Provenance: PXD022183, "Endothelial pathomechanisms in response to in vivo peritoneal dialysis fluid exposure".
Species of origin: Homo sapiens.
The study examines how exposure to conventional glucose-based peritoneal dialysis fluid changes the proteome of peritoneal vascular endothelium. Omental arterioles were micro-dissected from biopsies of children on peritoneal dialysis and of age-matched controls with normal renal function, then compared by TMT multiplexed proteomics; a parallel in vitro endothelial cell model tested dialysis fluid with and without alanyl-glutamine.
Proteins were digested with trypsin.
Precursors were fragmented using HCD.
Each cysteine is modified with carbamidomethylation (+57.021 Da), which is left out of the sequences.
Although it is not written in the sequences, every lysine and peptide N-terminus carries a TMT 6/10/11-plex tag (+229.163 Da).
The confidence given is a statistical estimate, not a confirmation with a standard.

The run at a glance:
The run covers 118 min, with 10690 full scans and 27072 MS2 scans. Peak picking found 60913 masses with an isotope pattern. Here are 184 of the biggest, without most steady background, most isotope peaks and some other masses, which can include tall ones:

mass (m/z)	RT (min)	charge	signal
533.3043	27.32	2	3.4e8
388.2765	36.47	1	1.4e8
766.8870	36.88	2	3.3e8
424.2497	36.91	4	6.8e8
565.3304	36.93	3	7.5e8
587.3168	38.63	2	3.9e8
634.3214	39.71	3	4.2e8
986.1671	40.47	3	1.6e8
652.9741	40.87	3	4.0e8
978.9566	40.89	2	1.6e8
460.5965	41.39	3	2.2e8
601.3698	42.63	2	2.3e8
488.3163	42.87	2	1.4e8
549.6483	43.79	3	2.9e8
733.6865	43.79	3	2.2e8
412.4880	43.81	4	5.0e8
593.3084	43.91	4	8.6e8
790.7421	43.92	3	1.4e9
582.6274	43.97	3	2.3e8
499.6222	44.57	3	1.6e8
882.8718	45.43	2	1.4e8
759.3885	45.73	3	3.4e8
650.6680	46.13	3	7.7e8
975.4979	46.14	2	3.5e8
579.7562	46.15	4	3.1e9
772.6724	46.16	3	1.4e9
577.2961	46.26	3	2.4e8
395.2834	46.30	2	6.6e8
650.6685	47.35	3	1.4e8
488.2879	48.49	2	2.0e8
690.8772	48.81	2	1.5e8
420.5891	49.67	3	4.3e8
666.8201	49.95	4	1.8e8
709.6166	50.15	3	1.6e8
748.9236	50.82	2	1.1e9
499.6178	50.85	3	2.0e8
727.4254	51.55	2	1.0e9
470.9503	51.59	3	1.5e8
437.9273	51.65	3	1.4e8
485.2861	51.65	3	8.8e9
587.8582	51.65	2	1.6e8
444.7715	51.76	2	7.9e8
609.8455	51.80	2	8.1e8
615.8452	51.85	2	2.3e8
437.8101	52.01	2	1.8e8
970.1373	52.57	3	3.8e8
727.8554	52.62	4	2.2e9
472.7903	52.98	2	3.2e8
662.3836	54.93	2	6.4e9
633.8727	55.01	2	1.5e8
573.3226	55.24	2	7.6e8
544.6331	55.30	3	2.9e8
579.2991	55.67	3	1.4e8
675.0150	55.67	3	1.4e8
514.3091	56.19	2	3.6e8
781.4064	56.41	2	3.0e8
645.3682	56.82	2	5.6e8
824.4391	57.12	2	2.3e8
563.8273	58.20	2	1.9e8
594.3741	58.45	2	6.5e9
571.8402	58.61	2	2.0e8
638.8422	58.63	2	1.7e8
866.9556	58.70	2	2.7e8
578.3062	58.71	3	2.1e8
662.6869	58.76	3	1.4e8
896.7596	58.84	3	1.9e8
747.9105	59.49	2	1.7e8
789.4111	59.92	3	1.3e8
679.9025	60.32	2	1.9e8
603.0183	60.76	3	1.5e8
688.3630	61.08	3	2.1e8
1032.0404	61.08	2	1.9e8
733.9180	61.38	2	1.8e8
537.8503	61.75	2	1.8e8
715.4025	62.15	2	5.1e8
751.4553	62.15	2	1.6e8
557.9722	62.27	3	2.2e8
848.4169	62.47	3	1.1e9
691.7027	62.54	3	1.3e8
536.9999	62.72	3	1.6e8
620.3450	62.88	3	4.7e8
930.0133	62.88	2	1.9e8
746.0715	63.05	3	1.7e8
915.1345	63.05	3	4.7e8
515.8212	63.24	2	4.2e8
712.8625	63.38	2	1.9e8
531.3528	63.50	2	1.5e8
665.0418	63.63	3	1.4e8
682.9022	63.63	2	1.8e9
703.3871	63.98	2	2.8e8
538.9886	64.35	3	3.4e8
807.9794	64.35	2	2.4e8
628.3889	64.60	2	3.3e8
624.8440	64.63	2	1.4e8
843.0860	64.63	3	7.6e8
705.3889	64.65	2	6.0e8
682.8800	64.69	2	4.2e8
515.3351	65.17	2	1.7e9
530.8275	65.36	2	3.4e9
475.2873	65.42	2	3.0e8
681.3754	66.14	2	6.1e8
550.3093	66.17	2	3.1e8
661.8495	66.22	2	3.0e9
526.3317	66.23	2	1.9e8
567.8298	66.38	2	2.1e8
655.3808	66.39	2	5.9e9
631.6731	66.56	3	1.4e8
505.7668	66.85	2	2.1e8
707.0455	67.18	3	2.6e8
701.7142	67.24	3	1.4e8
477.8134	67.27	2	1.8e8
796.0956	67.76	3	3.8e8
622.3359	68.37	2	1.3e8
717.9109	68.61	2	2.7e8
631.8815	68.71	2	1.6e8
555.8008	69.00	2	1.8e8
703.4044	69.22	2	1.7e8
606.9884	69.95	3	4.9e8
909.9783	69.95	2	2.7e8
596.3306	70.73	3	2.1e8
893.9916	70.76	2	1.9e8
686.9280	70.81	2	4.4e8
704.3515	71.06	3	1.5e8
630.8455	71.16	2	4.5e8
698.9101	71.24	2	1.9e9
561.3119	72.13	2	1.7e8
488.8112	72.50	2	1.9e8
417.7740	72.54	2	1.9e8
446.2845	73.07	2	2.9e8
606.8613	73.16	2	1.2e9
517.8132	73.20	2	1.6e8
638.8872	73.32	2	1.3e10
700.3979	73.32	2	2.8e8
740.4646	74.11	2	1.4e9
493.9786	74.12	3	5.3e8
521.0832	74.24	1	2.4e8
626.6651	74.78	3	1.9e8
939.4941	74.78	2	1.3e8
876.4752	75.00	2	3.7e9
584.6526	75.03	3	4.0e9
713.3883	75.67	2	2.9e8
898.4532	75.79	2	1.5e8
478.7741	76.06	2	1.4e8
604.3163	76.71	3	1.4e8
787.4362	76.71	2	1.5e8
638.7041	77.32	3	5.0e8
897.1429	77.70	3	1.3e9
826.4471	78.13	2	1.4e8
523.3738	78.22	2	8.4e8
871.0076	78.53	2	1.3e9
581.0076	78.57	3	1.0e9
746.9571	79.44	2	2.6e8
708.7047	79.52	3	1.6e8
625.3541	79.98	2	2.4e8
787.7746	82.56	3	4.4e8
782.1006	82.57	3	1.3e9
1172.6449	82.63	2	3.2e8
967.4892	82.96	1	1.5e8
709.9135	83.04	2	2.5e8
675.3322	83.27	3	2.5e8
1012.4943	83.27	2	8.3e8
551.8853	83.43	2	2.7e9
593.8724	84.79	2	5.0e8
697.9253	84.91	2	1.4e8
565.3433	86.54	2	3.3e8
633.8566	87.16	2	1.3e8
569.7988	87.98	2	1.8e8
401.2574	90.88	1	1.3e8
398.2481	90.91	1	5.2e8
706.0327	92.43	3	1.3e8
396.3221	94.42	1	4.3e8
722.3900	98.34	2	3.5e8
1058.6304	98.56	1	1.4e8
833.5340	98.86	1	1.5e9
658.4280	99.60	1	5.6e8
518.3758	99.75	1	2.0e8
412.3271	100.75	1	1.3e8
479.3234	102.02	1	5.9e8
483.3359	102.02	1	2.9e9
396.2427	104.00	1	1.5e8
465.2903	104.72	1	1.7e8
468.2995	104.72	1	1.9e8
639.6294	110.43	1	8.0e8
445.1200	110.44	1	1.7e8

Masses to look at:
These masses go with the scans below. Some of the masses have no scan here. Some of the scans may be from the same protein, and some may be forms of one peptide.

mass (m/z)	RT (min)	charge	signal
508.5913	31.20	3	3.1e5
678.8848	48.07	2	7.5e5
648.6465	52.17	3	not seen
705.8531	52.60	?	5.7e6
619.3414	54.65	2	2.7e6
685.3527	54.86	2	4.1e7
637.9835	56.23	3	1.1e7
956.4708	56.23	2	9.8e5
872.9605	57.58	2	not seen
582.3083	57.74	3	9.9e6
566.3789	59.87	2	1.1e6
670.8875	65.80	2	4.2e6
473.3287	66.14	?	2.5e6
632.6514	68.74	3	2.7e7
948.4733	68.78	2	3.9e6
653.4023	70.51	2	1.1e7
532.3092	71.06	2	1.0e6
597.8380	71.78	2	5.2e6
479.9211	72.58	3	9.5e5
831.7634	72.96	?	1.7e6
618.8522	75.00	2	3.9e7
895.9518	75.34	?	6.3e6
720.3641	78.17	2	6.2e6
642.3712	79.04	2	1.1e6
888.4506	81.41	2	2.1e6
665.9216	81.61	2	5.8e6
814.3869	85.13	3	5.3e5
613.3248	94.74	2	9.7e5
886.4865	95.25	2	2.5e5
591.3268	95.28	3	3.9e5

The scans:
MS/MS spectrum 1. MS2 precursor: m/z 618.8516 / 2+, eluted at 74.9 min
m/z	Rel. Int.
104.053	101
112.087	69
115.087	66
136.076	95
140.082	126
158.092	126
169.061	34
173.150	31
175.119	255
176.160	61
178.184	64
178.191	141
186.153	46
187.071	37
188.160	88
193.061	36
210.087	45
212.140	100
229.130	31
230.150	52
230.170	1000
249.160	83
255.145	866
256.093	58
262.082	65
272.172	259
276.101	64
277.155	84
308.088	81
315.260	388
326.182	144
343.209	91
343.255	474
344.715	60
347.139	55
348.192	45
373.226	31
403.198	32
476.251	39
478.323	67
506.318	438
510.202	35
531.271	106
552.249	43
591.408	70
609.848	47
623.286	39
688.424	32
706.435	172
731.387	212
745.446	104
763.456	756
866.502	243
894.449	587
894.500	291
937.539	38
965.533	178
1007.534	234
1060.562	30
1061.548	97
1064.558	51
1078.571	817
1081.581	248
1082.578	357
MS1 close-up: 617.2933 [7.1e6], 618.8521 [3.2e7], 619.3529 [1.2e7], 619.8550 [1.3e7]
Fragment annotation:
175.119: y1
272.172: y2
343.209: y3
531.271: y5
731.387: y7
894.449: y8
343.255: b1
506.318: b2
706.435: b4
763.456: b5
894.500: b6
965.533: b7
158.092: y1-NH3
255.145: y2-NH3
326.182: y3-NH3
688.424: b4-H2O
745.446: b5-H2O
315.260: a1
478.323: a2
591.408: a3
866.502: a6
937.539: a7
609.848: prec-H2O 2+
249.160: internal YI-CO
276.101: internal SGM
277.155: internal YI
347.139: internal SGMA
104.053: immonium M
112.087: immonium R-NH3
136.076: immonium Y
230.170: tag ion
Hits:
1. IYISGMAPR - 0.99
Source protein: Vitronectin (VTN, P04004)

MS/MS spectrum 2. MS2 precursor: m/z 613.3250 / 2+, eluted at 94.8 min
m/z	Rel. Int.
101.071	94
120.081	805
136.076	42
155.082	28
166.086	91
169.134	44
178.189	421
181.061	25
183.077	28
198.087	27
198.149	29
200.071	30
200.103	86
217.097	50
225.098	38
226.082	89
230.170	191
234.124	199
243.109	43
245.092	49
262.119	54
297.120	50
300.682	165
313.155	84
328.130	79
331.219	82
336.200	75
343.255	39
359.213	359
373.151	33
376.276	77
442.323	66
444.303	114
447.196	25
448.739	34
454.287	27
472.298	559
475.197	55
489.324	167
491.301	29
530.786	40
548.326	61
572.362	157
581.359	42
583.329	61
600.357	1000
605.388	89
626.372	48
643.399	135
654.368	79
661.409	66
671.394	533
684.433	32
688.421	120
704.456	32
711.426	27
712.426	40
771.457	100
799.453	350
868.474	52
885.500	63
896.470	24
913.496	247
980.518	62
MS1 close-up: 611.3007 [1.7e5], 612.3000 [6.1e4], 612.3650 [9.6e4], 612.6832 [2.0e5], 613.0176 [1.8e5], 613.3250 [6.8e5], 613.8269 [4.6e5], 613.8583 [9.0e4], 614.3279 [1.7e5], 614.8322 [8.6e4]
Fragment annotation:
166.086: y1
313.155: y2
359.213: b1
472.298: b2
600.357: b3
671.394: b4
799.453: b5
913.496: b6
454.287: b2-H2O
583.329: b3-NH3
654.368: b4-NH3
896.470: b6-NH3
331.219: a1
444.303: a2
572.362: a3
643.399: a4
771.457: a5
885.500: a6
200.103: internal QA
234.124: internal NF-CO
243.109: internal QN
262.119: internal NF
101.071: immonium Q
120.081: immonium F
230.170: tag ion
Hits:
1. EIQAQNFF - 0.99
Source protein: N-acetyl-D-glucosamine kinase (NAGK, Q9UJ70)

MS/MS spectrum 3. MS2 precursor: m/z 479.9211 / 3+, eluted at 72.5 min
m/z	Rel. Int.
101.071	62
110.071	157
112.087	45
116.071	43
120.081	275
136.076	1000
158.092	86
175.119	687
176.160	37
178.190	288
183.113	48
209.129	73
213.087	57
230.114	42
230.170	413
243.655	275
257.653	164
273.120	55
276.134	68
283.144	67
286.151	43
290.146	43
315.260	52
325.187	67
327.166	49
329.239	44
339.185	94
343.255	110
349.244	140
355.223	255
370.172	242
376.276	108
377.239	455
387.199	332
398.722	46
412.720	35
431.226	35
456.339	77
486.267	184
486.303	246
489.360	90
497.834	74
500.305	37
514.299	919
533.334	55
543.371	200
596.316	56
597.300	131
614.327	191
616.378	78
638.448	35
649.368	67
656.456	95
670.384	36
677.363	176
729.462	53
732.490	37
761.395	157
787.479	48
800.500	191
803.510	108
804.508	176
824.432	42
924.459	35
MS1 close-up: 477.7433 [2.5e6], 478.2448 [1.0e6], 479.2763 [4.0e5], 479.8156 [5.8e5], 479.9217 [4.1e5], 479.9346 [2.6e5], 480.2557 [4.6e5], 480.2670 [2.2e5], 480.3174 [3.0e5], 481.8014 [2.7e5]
Fragment annotation:
175.119: y1
290.146: y2
387.199: y3
486.267: y4
614.327: y5
761.395: y6
924.459: y7
377.239: b1
514.299: b2
257.653: b2 2+
677.363: b3
339.185: b3 2+
824.432: b4
412.720: b4 2+
158.092: y1-NH3
273.120: y2-NH3
370.172: y3-NH3
596.316: y5-H2O
597.300: y5-NH3
349.244: a1
486.303: a2
649.368: a3
213.087: internal PD
276.134: internal FQ
325.187: internal QVP
101.071: immonium Q
110.071: immonium H
112.087: immonium R-NH3
120.081: immonium F
136.076: immonium Y
230.170: tag ion
Hits:
1. FHYFQVPDR - 0.99
Source protein: N-acetyl-D-glucosamine kinase (NAGK, Q9UJ70)

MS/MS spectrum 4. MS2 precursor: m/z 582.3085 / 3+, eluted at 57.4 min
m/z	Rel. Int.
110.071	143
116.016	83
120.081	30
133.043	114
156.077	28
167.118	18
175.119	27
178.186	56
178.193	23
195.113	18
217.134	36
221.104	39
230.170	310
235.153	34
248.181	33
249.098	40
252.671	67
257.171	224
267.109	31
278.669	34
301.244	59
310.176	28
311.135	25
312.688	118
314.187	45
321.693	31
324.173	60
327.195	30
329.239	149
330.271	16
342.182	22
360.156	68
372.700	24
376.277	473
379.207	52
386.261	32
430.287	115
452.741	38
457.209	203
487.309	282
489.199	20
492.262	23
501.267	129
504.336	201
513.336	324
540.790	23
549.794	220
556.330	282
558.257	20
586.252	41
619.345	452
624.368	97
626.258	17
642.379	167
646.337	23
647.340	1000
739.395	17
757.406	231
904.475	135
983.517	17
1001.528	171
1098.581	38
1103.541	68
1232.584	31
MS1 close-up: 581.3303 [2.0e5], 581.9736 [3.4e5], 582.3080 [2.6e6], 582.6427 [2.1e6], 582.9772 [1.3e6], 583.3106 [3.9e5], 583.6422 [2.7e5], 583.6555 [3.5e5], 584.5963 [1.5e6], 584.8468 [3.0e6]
Fragment annotation:
376.277: y1
513.336: y2
257.171: y2 2+
642.379: y3
321.693: y3 2+
757.406: y4
379.207: y4 2+
904.475: y5
452.741: y5 2+
1001.528: y6
501.267: y6 2+
1098.581: y7
549.794: y7 2+
329.239: b1
430.287: b2
487.309: b3
647.340: b4
1103.541: b8
1232.584: b9
624.368: y3-H2O
312.688: y3-H2O 2+
739.395: y4-H2O
983.517: y6-H2O
492.262: y6-H2O 2+
540.790: y7-H2O 2+
301.244: a1
619.345: a4
167.118: internal PP-CO
195.113: internal PP
249.098: internal EH-H2O
267.109: internal EH
342.182: internal PPF
360.156: internal PFD
457.209: internal PPFD
489.199: internal PFDE
586.252: internal PPFDE
626.258: internal PFDEH
110.071: immonium H
120.081: immonium F
133.043: immonium C(cam)
230.170: tag ion
Hits:
1. VTGCPPFDEHK - 0.99
Source protein: von Willebrand factor (VWF, P04275)

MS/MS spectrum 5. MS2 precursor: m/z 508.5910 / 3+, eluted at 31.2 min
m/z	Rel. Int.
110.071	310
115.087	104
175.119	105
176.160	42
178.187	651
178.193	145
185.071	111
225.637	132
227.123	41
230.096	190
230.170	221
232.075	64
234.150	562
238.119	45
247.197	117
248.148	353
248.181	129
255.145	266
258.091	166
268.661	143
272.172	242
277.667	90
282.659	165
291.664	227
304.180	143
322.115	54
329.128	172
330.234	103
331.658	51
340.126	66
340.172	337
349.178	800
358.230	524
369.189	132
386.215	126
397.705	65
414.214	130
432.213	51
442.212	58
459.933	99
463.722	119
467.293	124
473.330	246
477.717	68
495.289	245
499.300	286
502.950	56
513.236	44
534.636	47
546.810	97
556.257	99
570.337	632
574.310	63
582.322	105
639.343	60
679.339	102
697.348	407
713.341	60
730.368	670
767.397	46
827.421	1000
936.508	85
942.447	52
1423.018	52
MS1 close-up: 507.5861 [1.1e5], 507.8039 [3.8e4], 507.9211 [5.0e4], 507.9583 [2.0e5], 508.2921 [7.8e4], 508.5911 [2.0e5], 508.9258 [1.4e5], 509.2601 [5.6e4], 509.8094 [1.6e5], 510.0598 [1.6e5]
Fragment annotation:
175.119: y1
272.172: y2
386.215: y3
499.300: y4
570.337: y5
730.368: y6
827.421: y7
414.214: y7 2+
942.447: y8
358.230: b1
495.289: b2
248.148: b2 2+
582.322: b3
291.664: b3 2+
697.348: b4
349.178: b4 2+
397.705: b5 2+
477.717: b6 2+
513.236: b7 2+
255.145: y2-NH3
369.189: y3-NH3
713.341: y6-NH3
282.659: b3-H2O 2+
679.339: b4-H2O
340.172: b4-H2O 2+
330.234: a1
467.293: a2
230.096: internal PC-CO
232.075: internal CA
258.091: internal PC
322.115: internal HSD-H2O
329.128: internal PCA
340.126: internal HSD
442.212: internal PCAL
556.257: internal PCALN
110.071: immonium H
230.170: tag ion
Hits:
1. QHSDPCALNPR - 0.99
Source protein: von Willebrand factor (VWF, P04275)

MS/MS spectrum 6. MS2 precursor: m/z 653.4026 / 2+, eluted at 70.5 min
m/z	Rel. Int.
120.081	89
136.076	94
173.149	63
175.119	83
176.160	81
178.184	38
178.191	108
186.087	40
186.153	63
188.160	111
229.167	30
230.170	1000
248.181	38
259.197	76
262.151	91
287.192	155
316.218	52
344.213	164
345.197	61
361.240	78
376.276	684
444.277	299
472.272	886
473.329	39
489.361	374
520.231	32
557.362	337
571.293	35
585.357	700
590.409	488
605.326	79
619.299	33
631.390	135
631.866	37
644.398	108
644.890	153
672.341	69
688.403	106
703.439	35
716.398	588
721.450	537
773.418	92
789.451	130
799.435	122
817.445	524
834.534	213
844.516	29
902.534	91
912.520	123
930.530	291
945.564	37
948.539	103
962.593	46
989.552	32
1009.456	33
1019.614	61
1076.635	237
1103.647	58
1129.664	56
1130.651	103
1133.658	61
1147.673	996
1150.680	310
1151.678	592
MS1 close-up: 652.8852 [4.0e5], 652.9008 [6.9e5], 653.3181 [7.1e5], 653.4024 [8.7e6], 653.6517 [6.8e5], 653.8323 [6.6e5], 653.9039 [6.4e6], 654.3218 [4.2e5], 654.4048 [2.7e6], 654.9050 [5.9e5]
Fragment annotation:
376.276: y1
489.361: y2
590.409: y3
721.450: y4
834.534: y5
962.593: y6
1019.614: y7
287.192: b1
344.213: b2
472.272: b3
585.357: b4
716.398: b5
817.445: b6
930.530: b7
703.439: y4-H2O
945.564: y6-NH3
799.435: b6-H2O
912.520: b7-H2O
259.197: a1
316.218: a2
444.277: a3
557.362: a4
688.403: a5
789.451: a6
902.534: a7
644.398: prec-H2O 2+
644.890: prec-NH3 2+
186.087: internal GQ
230.170: tag ion
Hits:
1. GGQIMTLK - 0.99
Source protein: von Willebrand factor (VWF, P04275)

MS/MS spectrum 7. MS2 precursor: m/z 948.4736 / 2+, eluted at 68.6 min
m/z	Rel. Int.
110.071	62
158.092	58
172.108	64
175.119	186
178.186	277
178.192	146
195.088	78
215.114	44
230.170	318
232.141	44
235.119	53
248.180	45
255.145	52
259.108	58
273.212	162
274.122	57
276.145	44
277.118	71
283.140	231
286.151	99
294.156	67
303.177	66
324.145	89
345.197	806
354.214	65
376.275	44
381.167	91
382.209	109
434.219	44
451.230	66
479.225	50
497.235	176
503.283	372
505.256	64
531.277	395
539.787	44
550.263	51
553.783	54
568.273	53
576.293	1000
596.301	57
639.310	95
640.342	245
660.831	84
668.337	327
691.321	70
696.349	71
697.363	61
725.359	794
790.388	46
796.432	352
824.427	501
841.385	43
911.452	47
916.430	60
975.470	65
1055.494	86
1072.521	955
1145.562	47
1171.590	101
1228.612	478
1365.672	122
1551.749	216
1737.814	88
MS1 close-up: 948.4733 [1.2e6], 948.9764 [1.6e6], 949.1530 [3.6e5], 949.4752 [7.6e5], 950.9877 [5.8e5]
Fragment annotation:
175.119: y1
232.141: y2
303.177: y3
434.219: y4
505.256: y5
576.293: y6
691.321: y7
790.388: y8
975.470: y10
1072.521: y11
1171.590: y12
1228.612: y13
1365.672: y14
1551.749: y15
345.197: b1
531.277: b2
668.337: b3
725.359: b4
824.427: b5
553.783: b8 2+
660.831: b10 2+
696.349: b11 2+
158.092: y1-NH3
215.114: y2-NH3
286.151: y3-NH3
1055.494: y11-NH3
503.283: a2
640.342: a3
697.363: a4
796.432: a5
195.088: internal HG
274.122: internal AAM
283.140: internal PGQ
294.156: internal HGV
324.145: internal WH
381.167: internal WHG
382.209: internal VPGQ
497.235: internal PGQVD
568.273: internal PGQVDA
110.071: immonium H
230.170: tag ion
Hits:
1. DWHGVPGQVDAAMAGR - 0.99
Source protein: Vitronectin (VTN, P04004)

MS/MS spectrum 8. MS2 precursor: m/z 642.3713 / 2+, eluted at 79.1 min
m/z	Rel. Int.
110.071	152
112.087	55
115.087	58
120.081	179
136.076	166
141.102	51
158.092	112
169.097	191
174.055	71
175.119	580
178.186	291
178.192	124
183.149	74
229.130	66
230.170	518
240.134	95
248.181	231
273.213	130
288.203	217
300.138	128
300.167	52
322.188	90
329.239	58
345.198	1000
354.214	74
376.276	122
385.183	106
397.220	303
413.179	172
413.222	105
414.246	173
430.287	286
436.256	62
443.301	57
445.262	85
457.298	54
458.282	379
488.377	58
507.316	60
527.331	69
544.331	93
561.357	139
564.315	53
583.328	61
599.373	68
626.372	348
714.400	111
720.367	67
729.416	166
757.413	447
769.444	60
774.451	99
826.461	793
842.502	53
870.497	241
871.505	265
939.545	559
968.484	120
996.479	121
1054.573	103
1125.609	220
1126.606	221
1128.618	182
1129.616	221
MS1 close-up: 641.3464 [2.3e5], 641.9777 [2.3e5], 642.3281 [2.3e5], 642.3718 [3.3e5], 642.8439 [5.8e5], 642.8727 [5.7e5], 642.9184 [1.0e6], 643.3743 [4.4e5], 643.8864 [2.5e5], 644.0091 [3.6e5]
Fragment annotation:
175.119: y1
414.246: y4
527.331: y5
729.416: y7
826.461: y8
939.545: y9
345.198: b1
458.282: b2
626.372: b4
757.413: b5
870.497: b6
158.092: y1-NH3
229.130: y2-NH3
300.167: y3-NH3
397.220: y4-NH3
430.287: a2
842.502: a6
141.102: internal PA-CO
169.097: internal PA
240.134: internal PAA
300.138: internal PAM
413.222: internal IPAM
112.087: immonium R-NH3
230.170: tag ion
871.505: b6 isotope
Hits:
1. DIPAMLPAAR - 0.99
Source protein: Protein YIPF3 (YIPF3, Q9GZM5)

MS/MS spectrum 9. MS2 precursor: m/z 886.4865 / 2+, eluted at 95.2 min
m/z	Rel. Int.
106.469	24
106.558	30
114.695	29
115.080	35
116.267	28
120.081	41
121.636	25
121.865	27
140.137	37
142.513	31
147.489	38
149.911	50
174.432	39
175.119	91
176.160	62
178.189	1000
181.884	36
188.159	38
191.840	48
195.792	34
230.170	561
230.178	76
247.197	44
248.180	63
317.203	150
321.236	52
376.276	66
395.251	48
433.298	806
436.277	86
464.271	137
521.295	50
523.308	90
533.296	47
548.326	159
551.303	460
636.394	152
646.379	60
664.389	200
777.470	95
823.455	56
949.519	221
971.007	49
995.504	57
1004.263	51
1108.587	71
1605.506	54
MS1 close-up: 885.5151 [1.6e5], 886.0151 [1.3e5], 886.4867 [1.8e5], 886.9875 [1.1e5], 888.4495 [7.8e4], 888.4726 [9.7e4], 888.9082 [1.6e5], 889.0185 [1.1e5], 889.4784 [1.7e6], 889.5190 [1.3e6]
Fragment annotation:
376.276: y1
433.298: y2
548.326: y3
823.455: y5
995.504: y7
1108.587: y8
317.203: b1
464.271: b2
551.303: b3
664.389: b4
777.470: b5
949.519: b7
533.296: b3-H2O
646.379: b4-H2O
436.277: a2
523.308: a3
636.394: a4
120.081: immonium F
230.170: tag ion
Hits:
1. SFSIIGDFQN(+0.98)GK - 0.99
Source protein: von Willebrand factor (VWF, P04275)

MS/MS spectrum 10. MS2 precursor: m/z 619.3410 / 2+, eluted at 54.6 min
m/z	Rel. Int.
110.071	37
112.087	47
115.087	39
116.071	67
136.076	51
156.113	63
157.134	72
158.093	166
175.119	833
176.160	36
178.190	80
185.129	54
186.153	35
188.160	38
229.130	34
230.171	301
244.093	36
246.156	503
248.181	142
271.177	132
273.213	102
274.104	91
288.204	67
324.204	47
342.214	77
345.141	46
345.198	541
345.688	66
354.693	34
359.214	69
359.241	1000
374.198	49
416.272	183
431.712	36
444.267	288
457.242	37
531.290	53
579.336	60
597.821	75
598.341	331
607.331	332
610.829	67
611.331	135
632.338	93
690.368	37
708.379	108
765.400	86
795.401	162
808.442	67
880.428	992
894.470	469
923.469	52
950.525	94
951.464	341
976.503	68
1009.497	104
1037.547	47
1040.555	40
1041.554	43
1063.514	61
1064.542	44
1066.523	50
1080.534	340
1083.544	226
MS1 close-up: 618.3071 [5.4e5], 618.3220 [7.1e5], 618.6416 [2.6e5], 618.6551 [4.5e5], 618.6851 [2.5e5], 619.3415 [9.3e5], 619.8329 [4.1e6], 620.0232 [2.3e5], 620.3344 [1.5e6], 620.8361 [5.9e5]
Fragment annotation: nothing assigned
Hits: none found
Seems to contain ions of: DVYTGDALR, 2+, precursor 619.83. Ions: y1 175.119, y2 288.204, y3 359.241, b2 444.267, y5 531.290, b3 607.331, y6 632.338, b4 708.379, b5 765.400, y7 795.401, b6 880.428, y8 894.470, b7 951.464, b8 1064.542

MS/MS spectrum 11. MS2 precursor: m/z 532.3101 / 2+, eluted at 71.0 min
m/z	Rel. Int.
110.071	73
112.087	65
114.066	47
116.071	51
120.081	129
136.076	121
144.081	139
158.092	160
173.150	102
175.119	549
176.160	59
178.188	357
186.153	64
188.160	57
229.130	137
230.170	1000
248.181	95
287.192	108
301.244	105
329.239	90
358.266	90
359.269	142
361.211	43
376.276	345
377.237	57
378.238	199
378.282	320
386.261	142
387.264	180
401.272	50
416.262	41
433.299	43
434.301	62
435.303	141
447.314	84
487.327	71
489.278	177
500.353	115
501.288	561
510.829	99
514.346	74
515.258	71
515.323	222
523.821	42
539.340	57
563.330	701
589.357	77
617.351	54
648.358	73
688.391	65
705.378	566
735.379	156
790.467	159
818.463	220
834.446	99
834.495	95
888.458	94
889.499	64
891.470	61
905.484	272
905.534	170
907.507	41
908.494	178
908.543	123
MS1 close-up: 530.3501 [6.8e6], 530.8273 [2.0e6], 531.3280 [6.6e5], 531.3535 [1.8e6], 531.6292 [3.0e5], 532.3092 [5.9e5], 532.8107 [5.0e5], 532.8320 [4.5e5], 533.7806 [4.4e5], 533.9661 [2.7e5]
Fragment annotation:
175.119: y1
416.262: y4
563.330: y5
735.379: y7
329.239: b1
386.261: b2
501.288: b3
648.358: b4
705.378: b5
818.463: b6
889.499: b7
158.092: y1-NH3
229.130: y2-NH3
301.244: a1
358.266: a2
790.467: a6
112.087: immonium R-NH3
120.081: immonium F
230.170: tag ion
Hits:
1. VGDFGLAR - 0.99
Source protein: Cyclin-dependent kinase 11A (CDK11A, Q9UQ88) (or a close relative)

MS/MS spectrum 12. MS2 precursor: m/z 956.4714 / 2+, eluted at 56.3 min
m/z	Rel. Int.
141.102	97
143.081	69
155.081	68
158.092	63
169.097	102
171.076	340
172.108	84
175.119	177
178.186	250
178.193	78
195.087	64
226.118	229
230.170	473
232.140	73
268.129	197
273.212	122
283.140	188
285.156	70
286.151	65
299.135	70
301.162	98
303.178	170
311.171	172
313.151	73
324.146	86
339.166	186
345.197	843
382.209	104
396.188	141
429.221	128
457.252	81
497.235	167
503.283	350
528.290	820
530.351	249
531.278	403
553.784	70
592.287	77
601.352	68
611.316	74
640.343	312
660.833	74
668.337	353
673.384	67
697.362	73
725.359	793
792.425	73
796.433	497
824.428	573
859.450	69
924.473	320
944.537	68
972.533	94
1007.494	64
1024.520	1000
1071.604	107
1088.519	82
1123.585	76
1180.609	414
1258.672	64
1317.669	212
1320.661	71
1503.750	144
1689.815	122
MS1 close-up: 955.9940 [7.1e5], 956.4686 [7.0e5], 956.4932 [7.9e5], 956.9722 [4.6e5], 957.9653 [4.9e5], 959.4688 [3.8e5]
Compared with scan 7, the neutral mass is about 16.00 Da heavier. Recurring here: scan 7's b3, b4, b5, b8 2+, b10 2+, y1, y2 and y3. Shifted by that mass: that scan's y6 to 592.287, y11 to 1088.519.
Fragment annotation:
175.119: y1
232.140: y2
303.178: y3
592.287: y6
1088.519: y11
345.197: b1
531.278: b2
668.337: b3
725.359: b4
824.428: b5
553.784: b8 2+
1320.661: b10
660.833: b10 2+
158.092: y1-NH3
286.151: y3-NH3
457.252: y5-CH4SO
528.290: y6-CH4SO
1024.520: y11-CH4SO
1123.585: y12-CH4SO
1180.609: y13-CH4SO
1317.669: y14-CH4SO
1503.750: y15-CH4SO
503.283: a2
640.343: a3
697.362: a4
796.433: a5
924.473: prec-CH4SO 2+
283.140: internal PGQ
285.156: internal GQV
311.171: internal GVPG
382.209: internal VPGQ
497.235: internal PGQVD
230.170: tag ion
Hits:
1. DWHGVPGQVDAAM(+15.99)AGR - 0.99
Source protein: Vitronectin (VTN, P04004)

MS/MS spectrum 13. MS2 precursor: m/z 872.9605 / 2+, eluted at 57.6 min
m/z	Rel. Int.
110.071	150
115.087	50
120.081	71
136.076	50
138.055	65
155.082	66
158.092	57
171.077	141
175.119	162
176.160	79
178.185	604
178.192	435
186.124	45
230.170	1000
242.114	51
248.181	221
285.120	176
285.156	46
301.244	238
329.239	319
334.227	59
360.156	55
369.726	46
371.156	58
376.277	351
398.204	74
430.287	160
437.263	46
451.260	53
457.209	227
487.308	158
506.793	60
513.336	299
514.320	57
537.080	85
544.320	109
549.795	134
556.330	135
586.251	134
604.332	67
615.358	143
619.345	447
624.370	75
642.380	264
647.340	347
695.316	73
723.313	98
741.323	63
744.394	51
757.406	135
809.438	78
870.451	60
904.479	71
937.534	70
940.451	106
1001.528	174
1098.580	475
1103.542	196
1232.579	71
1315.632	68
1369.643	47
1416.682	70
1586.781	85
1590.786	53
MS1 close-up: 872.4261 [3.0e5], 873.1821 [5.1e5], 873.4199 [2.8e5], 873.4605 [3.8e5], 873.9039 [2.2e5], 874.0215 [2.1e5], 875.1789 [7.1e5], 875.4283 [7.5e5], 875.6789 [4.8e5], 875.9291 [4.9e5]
Same neutral mass as scan 4, in a different charge state and at about the same time. Shared peaks include that scan's y1, y2, y3, y4, y5, y6, y7 and y7 2+.
Fragment annotation:
376.277: y1
513.336: y2
642.380: y3
757.406: y4
904.479: y5
1001.528: y6
1098.580: y7
549.795: y7 2+
1315.632: y9
1416.682: y10
329.239: b1
430.287: b2
487.308: b3
647.340: b4
744.394: b5
1103.542: b8
1232.579: b9
1369.643: b10
624.370: y3-H2O
301.244: a1
619.345: a4
360.156: internal PFD
457.209: internal PPFD
586.251: internal PPFDE
723.313: internal PPFDEH
110.071: immonium H
120.081: immonium F
230.170: tag ion
Hits:
1. VTGCPPFDEHK - 0.99
Source protein: von Willebrand factor (VWF, P04275)

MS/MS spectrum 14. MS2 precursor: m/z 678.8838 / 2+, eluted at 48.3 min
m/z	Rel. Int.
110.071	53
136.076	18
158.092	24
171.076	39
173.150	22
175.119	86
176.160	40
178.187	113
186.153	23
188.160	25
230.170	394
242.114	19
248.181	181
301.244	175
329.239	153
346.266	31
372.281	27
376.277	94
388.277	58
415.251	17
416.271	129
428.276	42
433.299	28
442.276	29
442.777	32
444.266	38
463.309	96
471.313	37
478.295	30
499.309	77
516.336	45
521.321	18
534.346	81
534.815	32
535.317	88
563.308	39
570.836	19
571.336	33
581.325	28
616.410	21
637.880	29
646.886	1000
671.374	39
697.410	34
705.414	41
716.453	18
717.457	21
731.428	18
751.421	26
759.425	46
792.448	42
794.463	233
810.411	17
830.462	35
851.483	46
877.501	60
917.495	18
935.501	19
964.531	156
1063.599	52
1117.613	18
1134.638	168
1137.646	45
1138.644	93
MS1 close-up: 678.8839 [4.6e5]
Fragment annotation:
376.277: y1
463.309: y2
534.346: y3
697.410: y4
794.463: y5
329.239: b1
416.271: b2
563.308: b3
516.336: y3-H2O
877.501: y6-CH4SO
964.531: y7-CH4SO
499.309: b3-CH4SO
759.425: b5-CH4SO
830.462: b6-CH4SO
917.495: b7-CH4SO
301.244: a1
388.277: a2
535.317: a3
646.886: prec-CH4SO 2+
136.076: immonium Y
230.170: tag ion
Hits:
1. VSM(+15.99)PYASK - 0.99
Source protein: von Willebrand factor (VWF, P04275)

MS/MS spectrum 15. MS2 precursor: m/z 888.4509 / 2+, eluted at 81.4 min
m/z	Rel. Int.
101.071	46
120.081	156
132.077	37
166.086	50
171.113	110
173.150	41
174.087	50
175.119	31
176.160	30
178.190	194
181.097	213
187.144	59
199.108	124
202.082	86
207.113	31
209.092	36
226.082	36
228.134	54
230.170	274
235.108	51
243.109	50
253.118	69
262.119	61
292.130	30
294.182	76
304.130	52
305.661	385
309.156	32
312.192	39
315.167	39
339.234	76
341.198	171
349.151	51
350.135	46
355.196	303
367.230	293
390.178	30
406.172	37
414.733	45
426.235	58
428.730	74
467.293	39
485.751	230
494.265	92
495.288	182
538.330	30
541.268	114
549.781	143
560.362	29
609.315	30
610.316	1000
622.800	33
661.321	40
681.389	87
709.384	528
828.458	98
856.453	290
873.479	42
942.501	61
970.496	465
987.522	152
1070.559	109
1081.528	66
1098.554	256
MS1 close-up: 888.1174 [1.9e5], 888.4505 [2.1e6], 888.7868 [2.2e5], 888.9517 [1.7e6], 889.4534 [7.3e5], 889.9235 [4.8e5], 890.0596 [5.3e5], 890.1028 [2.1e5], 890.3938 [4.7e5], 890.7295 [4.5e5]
Fragment annotation:
166.086: y1
253.118: y2
367.230: b1
495.288: b2
610.316: b3
709.384: b4
856.453: b5
970.496: b6
485.751: b6 2+
1098.554: b7
549.781: b7 2+
235.108: y2-H2O
349.151: y3-H2O
350.135: y3-NH3
661.321: y6-NH3
1081.528: b7-NH3
541.268: b7-NH3 2+
339.234: a1
467.293: a2
681.389: a4
828.458: a5
942.501: a6
1070.559: a7
171.113: internal PT-CO
174.087: internal NS-CO
181.097: internal PT-H2O
199.108: internal PT
202.082: internal NS
228.134: internal LN
243.109: internal NQ
262.119: internal FN
294.182: internal PTL-H2O
312.192: internal PTL
315.167: internal LNS
390.178: internal FNQ
426.235: internal PTLN
101.071: immonium Q
120.081: immonium F
230.170: tag ion
Hits:
1. HQDVFNQPTLNSF - 0.99
Source protein: Fumarylacetoacetase (FAH, P16930)

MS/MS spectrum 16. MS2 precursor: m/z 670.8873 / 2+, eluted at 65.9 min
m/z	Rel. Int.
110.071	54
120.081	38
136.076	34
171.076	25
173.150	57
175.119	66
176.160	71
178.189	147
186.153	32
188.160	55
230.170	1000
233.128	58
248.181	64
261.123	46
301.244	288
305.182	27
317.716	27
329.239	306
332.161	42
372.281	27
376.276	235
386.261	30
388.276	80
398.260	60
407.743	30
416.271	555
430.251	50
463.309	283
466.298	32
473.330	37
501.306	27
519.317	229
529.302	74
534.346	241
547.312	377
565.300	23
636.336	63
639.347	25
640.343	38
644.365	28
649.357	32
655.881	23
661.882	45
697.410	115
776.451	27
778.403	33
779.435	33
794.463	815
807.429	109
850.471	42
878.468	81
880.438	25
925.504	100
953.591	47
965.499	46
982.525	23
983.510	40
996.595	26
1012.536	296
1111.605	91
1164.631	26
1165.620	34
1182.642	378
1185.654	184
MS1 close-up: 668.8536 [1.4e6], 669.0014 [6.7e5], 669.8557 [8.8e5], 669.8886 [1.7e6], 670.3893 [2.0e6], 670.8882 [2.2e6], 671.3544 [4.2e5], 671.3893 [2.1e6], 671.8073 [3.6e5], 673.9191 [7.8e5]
Against scan 14, this peptide measures about 15.99 Da lighter. Shared peaks include that scan's b1, b2, y1, y2, y3, y4 and y5. Moved by the same mass: that scan's b3 to 547.312.
Fragment annotation:
376.276: y1
463.309: y2
534.346: y3
697.410: y4
794.463: y5
925.504: y6
1012.536: y7
329.239: b1
416.271: b2
547.312: b3
644.365: b4
807.429: b5
878.468: b6
965.499: b7
776.451: y5-H2O
398.260: b2-H2O
529.302: b3-H2O
301.244: a1
388.276: a2
519.317: a3
779.435: a5
850.471: a6
661.882: prec-H2O 2+
233.128: internal PY-CO
261.123: internal PY
332.161: internal PYA
136.076: immonium Y
230.170: tag ion
Hits:
1. VSMPYASK - 0.99
Source protein: von Willebrand factor (VWF, P04275)

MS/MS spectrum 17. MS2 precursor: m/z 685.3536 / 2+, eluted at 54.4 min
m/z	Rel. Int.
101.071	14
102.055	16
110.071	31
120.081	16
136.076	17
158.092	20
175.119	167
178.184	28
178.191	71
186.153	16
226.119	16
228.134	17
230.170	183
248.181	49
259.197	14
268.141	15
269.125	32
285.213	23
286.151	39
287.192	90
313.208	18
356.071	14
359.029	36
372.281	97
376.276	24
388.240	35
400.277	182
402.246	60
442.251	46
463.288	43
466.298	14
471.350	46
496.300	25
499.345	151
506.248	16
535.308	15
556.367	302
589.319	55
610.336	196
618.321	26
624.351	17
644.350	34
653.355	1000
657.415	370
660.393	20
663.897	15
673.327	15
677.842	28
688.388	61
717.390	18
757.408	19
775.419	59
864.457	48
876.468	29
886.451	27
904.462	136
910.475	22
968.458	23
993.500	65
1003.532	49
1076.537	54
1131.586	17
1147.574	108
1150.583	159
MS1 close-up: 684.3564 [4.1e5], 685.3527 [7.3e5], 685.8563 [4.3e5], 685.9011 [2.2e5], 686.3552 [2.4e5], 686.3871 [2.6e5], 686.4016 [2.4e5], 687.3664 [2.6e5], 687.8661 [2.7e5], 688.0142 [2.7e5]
Fragment annotation:
175.119: y1
402.246: y3
618.321: y5
717.390: y6
864.457: y7
993.500: y8
506.248: b2
968.458: b6
158.092: y1-NH3
286.151: y2-NH3
442.251: b2-CH4SO
589.319: b3-CH4SO
688.388: b4-CH4SO
775.419: b5-CH4SO
904.462: b6-CH4SO
1003.532: b7-CH4SO
1131.586: b8-CH4SO
653.355: prec-CH4SO 2+
101.071: immonium Q
102.055: immonium E
120.081: immonium F
230.170: tag ion
Hits:
1. M(+15.99)EFVSEVQR - 0.90
Source protein: Small ribosomal subunit protein mS26 (MRPS26, Q9BYN8)

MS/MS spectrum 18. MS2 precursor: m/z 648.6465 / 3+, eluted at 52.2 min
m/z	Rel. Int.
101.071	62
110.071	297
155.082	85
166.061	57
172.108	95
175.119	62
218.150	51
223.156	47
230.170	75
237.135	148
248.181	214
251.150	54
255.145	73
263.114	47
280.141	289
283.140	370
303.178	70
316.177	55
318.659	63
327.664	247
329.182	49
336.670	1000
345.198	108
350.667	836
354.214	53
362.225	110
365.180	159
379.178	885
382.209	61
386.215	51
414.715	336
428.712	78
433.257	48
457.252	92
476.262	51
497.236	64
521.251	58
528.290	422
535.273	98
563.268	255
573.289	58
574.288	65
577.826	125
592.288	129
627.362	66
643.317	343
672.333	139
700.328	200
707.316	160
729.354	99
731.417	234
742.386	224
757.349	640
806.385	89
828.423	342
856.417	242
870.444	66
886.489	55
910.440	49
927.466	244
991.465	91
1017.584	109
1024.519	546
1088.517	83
Against scan 12, the neutral mass is about 31.99 Da heavier. Recurring here: scan 12's b1, y1, y3, y6 and y11. Moved by the same mass: that scan's b2 to 563.268, b3 to 700.328, b4 to 757.349, b5 to 856.417.
Fragment annotation:
175.119: y1
303.178: y3
521.251: y5
592.288: y6
707.316: y7
806.385: y8
991.465: y10
1088.517: y11
345.198: b1
563.268: b2
700.328: b3
350.667: b3 2+
757.349: b4
379.178: b4 2+
856.417: b5
428.712: b5 2+
386.215: y4-CH4SO
457.252: y5-CH4SO
528.290: y6-CH4SO
643.317: y7-CH4SO
742.386: y8-CH4SO
870.444: y9-CH4SO
927.466: y10-CH4SO
1024.519: y11-CH4SO
535.273: a2
672.333: a3
729.354: a4
828.423: a5
283.140: internal PGQ
382.209: internal VPGQ
497.236: internal PGQVD
101.071: immonium Q
110.071: immonium H
230.170: tag ion
Hits:
1. DW(+31.99)HGVPGQVDAAM(+15.99)AGR - 0.90
Source protein: Vitronectin (VTN, P04004)

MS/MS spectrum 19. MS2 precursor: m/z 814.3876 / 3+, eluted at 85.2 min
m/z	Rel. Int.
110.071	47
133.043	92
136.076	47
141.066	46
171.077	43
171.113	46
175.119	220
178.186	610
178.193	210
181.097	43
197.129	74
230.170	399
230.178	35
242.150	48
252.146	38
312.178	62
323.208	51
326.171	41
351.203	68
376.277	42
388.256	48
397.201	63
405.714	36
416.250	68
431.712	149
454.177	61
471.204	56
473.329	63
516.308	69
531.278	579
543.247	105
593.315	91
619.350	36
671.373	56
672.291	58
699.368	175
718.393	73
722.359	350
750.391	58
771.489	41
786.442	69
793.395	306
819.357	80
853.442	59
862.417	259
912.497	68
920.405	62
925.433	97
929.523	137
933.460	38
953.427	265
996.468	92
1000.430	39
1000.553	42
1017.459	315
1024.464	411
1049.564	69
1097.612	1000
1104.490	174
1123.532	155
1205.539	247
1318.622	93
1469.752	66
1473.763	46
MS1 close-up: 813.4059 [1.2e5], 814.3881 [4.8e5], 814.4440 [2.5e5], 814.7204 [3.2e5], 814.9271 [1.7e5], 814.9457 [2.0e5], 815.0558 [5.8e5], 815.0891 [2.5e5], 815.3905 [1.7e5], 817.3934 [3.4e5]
Fragment annotation:
175.119: y1
312.178: y2
543.247: y4
672.291: y5
819.357: y6
920.405: y7
1017.459: y8
1104.490: y9
1205.539: y10
1318.622: y11
593.315: b3
722.359: b4
793.395: b5
953.427: b6
1024.464: b7
1123.532: b8
1000.430: y8-NH3
925.433: a6
996.468: a7
110.071: immonium H
133.043: immonium C(cam)
230.170: tag ion
Hits:
1. FSEEACAVLTSPTFEACHR - 0.99
Source protein: von Willebrand factor (VWF, P04275)

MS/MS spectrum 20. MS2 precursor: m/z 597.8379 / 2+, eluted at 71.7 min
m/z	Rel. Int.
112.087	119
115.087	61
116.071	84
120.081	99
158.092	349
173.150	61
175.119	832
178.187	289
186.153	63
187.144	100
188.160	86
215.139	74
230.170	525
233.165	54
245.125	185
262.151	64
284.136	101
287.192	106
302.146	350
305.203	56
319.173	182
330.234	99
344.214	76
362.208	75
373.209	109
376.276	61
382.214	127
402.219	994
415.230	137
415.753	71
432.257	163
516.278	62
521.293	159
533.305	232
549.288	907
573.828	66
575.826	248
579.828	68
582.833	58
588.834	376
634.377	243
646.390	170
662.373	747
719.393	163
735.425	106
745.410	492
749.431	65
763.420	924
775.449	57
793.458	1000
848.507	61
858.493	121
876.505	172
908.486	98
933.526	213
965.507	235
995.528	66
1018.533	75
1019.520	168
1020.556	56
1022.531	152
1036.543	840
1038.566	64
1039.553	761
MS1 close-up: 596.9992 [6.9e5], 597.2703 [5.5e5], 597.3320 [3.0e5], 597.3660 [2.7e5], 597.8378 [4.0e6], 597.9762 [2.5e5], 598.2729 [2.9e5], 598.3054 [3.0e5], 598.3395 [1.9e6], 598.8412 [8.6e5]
Fragment annotation:
175.119: y1
262.151: y2
319.173: y3
432.257: y4
533.305: y5
646.390: y6
793.458: y7
908.486: y8
287.192: b1
402.219: b2
549.288: b3
662.373: b4
763.420: b5
876.505: b6
933.526: b7
1020.556: b8
158.092: y1-NH3
245.125: y2-NH3
302.146: y3-NH3
415.230: y4-NH3
516.278: y5-NH3
775.449: y7-H2O
745.410: b5-H2O
858.493: b6-H2O
521.293: a3
634.377: a4
735.425: a5
848.507: a6
588.834: prec-H2O 2+
187.144: internal IT-CO
215.139: internal IT
362.208: internal FIT
112.087: immonium R-NH3
120.081: immonium F
230.170: tag ion
Hits:
1. GDFITIGSR - 0.99
Source protein: Acylglycerol kinase, mitochondrial (AGK, Q53H12)

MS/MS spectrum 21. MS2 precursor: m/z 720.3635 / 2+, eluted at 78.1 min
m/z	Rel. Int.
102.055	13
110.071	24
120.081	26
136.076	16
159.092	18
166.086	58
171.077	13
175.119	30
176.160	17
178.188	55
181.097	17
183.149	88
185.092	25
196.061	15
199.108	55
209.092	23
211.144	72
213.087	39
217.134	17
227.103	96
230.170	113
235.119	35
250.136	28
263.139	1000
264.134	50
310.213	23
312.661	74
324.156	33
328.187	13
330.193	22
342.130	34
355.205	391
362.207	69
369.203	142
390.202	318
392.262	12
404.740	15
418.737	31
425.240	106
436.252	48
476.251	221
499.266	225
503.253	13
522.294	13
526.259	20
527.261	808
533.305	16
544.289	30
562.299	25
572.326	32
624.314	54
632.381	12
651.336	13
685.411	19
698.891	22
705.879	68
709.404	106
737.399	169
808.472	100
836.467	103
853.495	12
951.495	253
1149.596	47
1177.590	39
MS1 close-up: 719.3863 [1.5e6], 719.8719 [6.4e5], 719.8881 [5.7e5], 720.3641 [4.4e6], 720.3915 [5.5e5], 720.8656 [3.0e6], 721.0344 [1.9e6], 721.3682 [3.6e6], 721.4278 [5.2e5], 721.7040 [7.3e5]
Fragment annotation:
166.086: y1
263.139: y2
390.202: b1
527.261: b2
624.314: b3
737.399: b4
836.467: b5
418.737: b5 2+
951.495: b6
476.251: b6 2+
1177.590: b8
362.207: a1
499.266: a2
709.404: a4
808.472: a5
1149.596: a8
183.149: internal PL-CO
185.092: internal DP-CO
199.108: internal PE-CO
209.092: internal PE-H2O
211.144: internal PL
213.087: internal DP
227.103: internal PE
235.119: internal HP
310.213: internal PLV
324.156: internal PEP
328.187: internal LVD
342.130: internal DPE
425.240: internal PLVD
522.294: internal PLVDP
651.336: internal PLVDPE
102.055: immonium E
110.071: immonium H
120.081: immonium F
230.170: tag ion
Hits:
1. CHPLVDPEPF - 0.99
Source protein: von Willebrand factor (VWF, P04275)

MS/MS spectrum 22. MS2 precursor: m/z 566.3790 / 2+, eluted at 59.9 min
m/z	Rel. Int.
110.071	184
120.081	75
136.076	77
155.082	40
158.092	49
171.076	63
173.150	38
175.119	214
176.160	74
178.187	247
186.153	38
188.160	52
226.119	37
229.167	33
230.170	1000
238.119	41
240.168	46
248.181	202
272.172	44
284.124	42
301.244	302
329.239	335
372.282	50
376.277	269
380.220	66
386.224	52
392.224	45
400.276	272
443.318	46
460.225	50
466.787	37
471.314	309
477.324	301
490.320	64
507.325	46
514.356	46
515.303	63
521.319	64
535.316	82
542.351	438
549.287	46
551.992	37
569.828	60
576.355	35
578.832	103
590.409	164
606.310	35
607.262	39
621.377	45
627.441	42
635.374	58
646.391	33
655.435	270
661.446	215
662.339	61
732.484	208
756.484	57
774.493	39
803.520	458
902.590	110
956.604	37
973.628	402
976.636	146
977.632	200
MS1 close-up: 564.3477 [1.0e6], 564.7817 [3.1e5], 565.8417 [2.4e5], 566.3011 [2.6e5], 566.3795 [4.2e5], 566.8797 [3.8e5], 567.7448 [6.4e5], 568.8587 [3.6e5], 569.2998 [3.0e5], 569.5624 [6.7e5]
Fragment annotation:
376.277: y1
477.324: y2
590.409: y3
661.446: y4
732.484: y5
803.520: y6
329.239: b1
400.276: b2
471.314: b3
542.351: b4
655.435: b5
756.484: b6
301.244: a1
372.282: a2
443.318: a3
514.356: a4
627.441: a5
230.170: tag ion
Hits:
1. VAAALTK - 0.95
2. VAAAITK - 0.05
Source protein: Hemoglobin subunit alpha (HBA, P01966, Bos taurus) (or a close relative), a common contaminant

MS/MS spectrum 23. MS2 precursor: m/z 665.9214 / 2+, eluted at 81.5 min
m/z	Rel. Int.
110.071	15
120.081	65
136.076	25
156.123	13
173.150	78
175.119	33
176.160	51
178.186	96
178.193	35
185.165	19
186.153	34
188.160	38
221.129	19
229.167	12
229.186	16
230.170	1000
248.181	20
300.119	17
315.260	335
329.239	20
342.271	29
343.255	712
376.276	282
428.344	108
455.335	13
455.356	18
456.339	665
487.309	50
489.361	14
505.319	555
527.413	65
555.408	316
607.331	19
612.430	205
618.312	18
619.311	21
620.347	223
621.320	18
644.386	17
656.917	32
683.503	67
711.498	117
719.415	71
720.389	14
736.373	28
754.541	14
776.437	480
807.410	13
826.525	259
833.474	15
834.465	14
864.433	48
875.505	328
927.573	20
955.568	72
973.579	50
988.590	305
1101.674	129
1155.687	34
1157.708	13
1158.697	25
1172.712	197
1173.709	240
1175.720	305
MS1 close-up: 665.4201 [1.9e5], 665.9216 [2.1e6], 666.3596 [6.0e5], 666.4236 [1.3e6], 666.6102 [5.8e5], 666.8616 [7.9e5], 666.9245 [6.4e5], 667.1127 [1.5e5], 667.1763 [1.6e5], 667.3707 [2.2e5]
Fragment annotation:
376.276: y1
505.319: y2
620.347: y3
719.415: y4
776.437: y5
875.505: y6
988.590: y7
343.255: b1
456.339: b2
555.408: b3
612.430: b4
711.498: b5
826.525: b6
955.568: b7
487.309: y2-H2O
315.260: a1
428.344: a2
527.413: a3
683.503: a5
927.573: a7
656.917: prec-H2O 2+
230.170: tag ion
Hits:
1. LLVGVDEK - 0.99
Source protein: ATP-citrate synthase (ACLY, P53396)

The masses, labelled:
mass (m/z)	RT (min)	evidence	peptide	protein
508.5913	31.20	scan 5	QHSDPCALNPR	VWF
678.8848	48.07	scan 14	VSM(+15.99)PYASK	VWF
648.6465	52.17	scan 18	DW(+31.99)HGVPGQVDAAM(+15.99)AGR	VTN
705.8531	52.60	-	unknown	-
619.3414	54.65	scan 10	unknown	-
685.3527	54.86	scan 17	M(+15.99)EFVSEVQR	MRPS26
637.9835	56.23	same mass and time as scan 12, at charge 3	DWHGVPGQVDAAM(+15.99)AGR	VTN
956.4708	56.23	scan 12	DWHGVPGQVDAAM(+15.99)AGR	VTN
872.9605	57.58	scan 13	VTGCPPFDEHK	VWF
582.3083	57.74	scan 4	VTGCPPFDEHK	VWF
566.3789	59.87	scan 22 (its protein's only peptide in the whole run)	VAAALTK	HBA of Bos taurus (or a close relative), a contaminant (rests on one peptide)
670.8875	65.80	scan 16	VSMPYASK	VWF
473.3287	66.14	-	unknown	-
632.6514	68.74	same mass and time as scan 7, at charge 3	DWHGVPGQVDAAMAGR	VTN
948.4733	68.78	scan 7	DWHGVPGQVDAAMAGR	VTN
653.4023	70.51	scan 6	GGQIMTLK	VWF
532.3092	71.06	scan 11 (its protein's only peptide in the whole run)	VGDFGLAR	CDK11A (or a close relative) (rests on one peptide)
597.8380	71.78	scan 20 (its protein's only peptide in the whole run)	GDFITIGSR	AGK (rests on one peptide)
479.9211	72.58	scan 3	FHYFQVPDR	NAGK
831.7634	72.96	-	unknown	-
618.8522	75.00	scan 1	IYISGMAPR	VTN
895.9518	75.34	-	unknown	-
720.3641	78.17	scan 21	CHPLVDPEPF	VWF
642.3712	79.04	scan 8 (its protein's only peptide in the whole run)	DIPAMLPAAR	YIPF3 (rests on one peptide)
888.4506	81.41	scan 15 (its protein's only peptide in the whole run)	HQDVFNQPTLNSF	FAH (rests on one peptide)
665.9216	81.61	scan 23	LLVGVDEK	ACLY
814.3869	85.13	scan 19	FSEEACAVLTSPTFEACHR	VWF
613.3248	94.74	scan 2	EIQAQNFF	NAGK
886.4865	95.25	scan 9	SFSIIGDFQN(+0.98)GK	VWF
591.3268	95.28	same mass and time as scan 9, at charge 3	SFSIIGDFQN(+0.98)GK	VWF

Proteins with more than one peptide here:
- Scans 1, 7, 12 and 18: 2 peptides of Vitronectin (VTN, P04004). These scans cover residues 338-362 of its 478 residues.
- Scans 2 and 3: 2 peptides of N-acetyl-D-glucosamine kinase (NAGK, Q9UJ70). These scans cover residues 189-197 and 292-299 of its 344 residues.
- Scans 4, 5, 6, 9, 13, 14, 16, 19 and 21: 7 peptides of von Willebrand factor (VWF, P04275). These scans cover residues 69-80, 109-116, 237-246, 565-575, 579-597, 2655-2662 and 2690-2700 of its 2813 residues.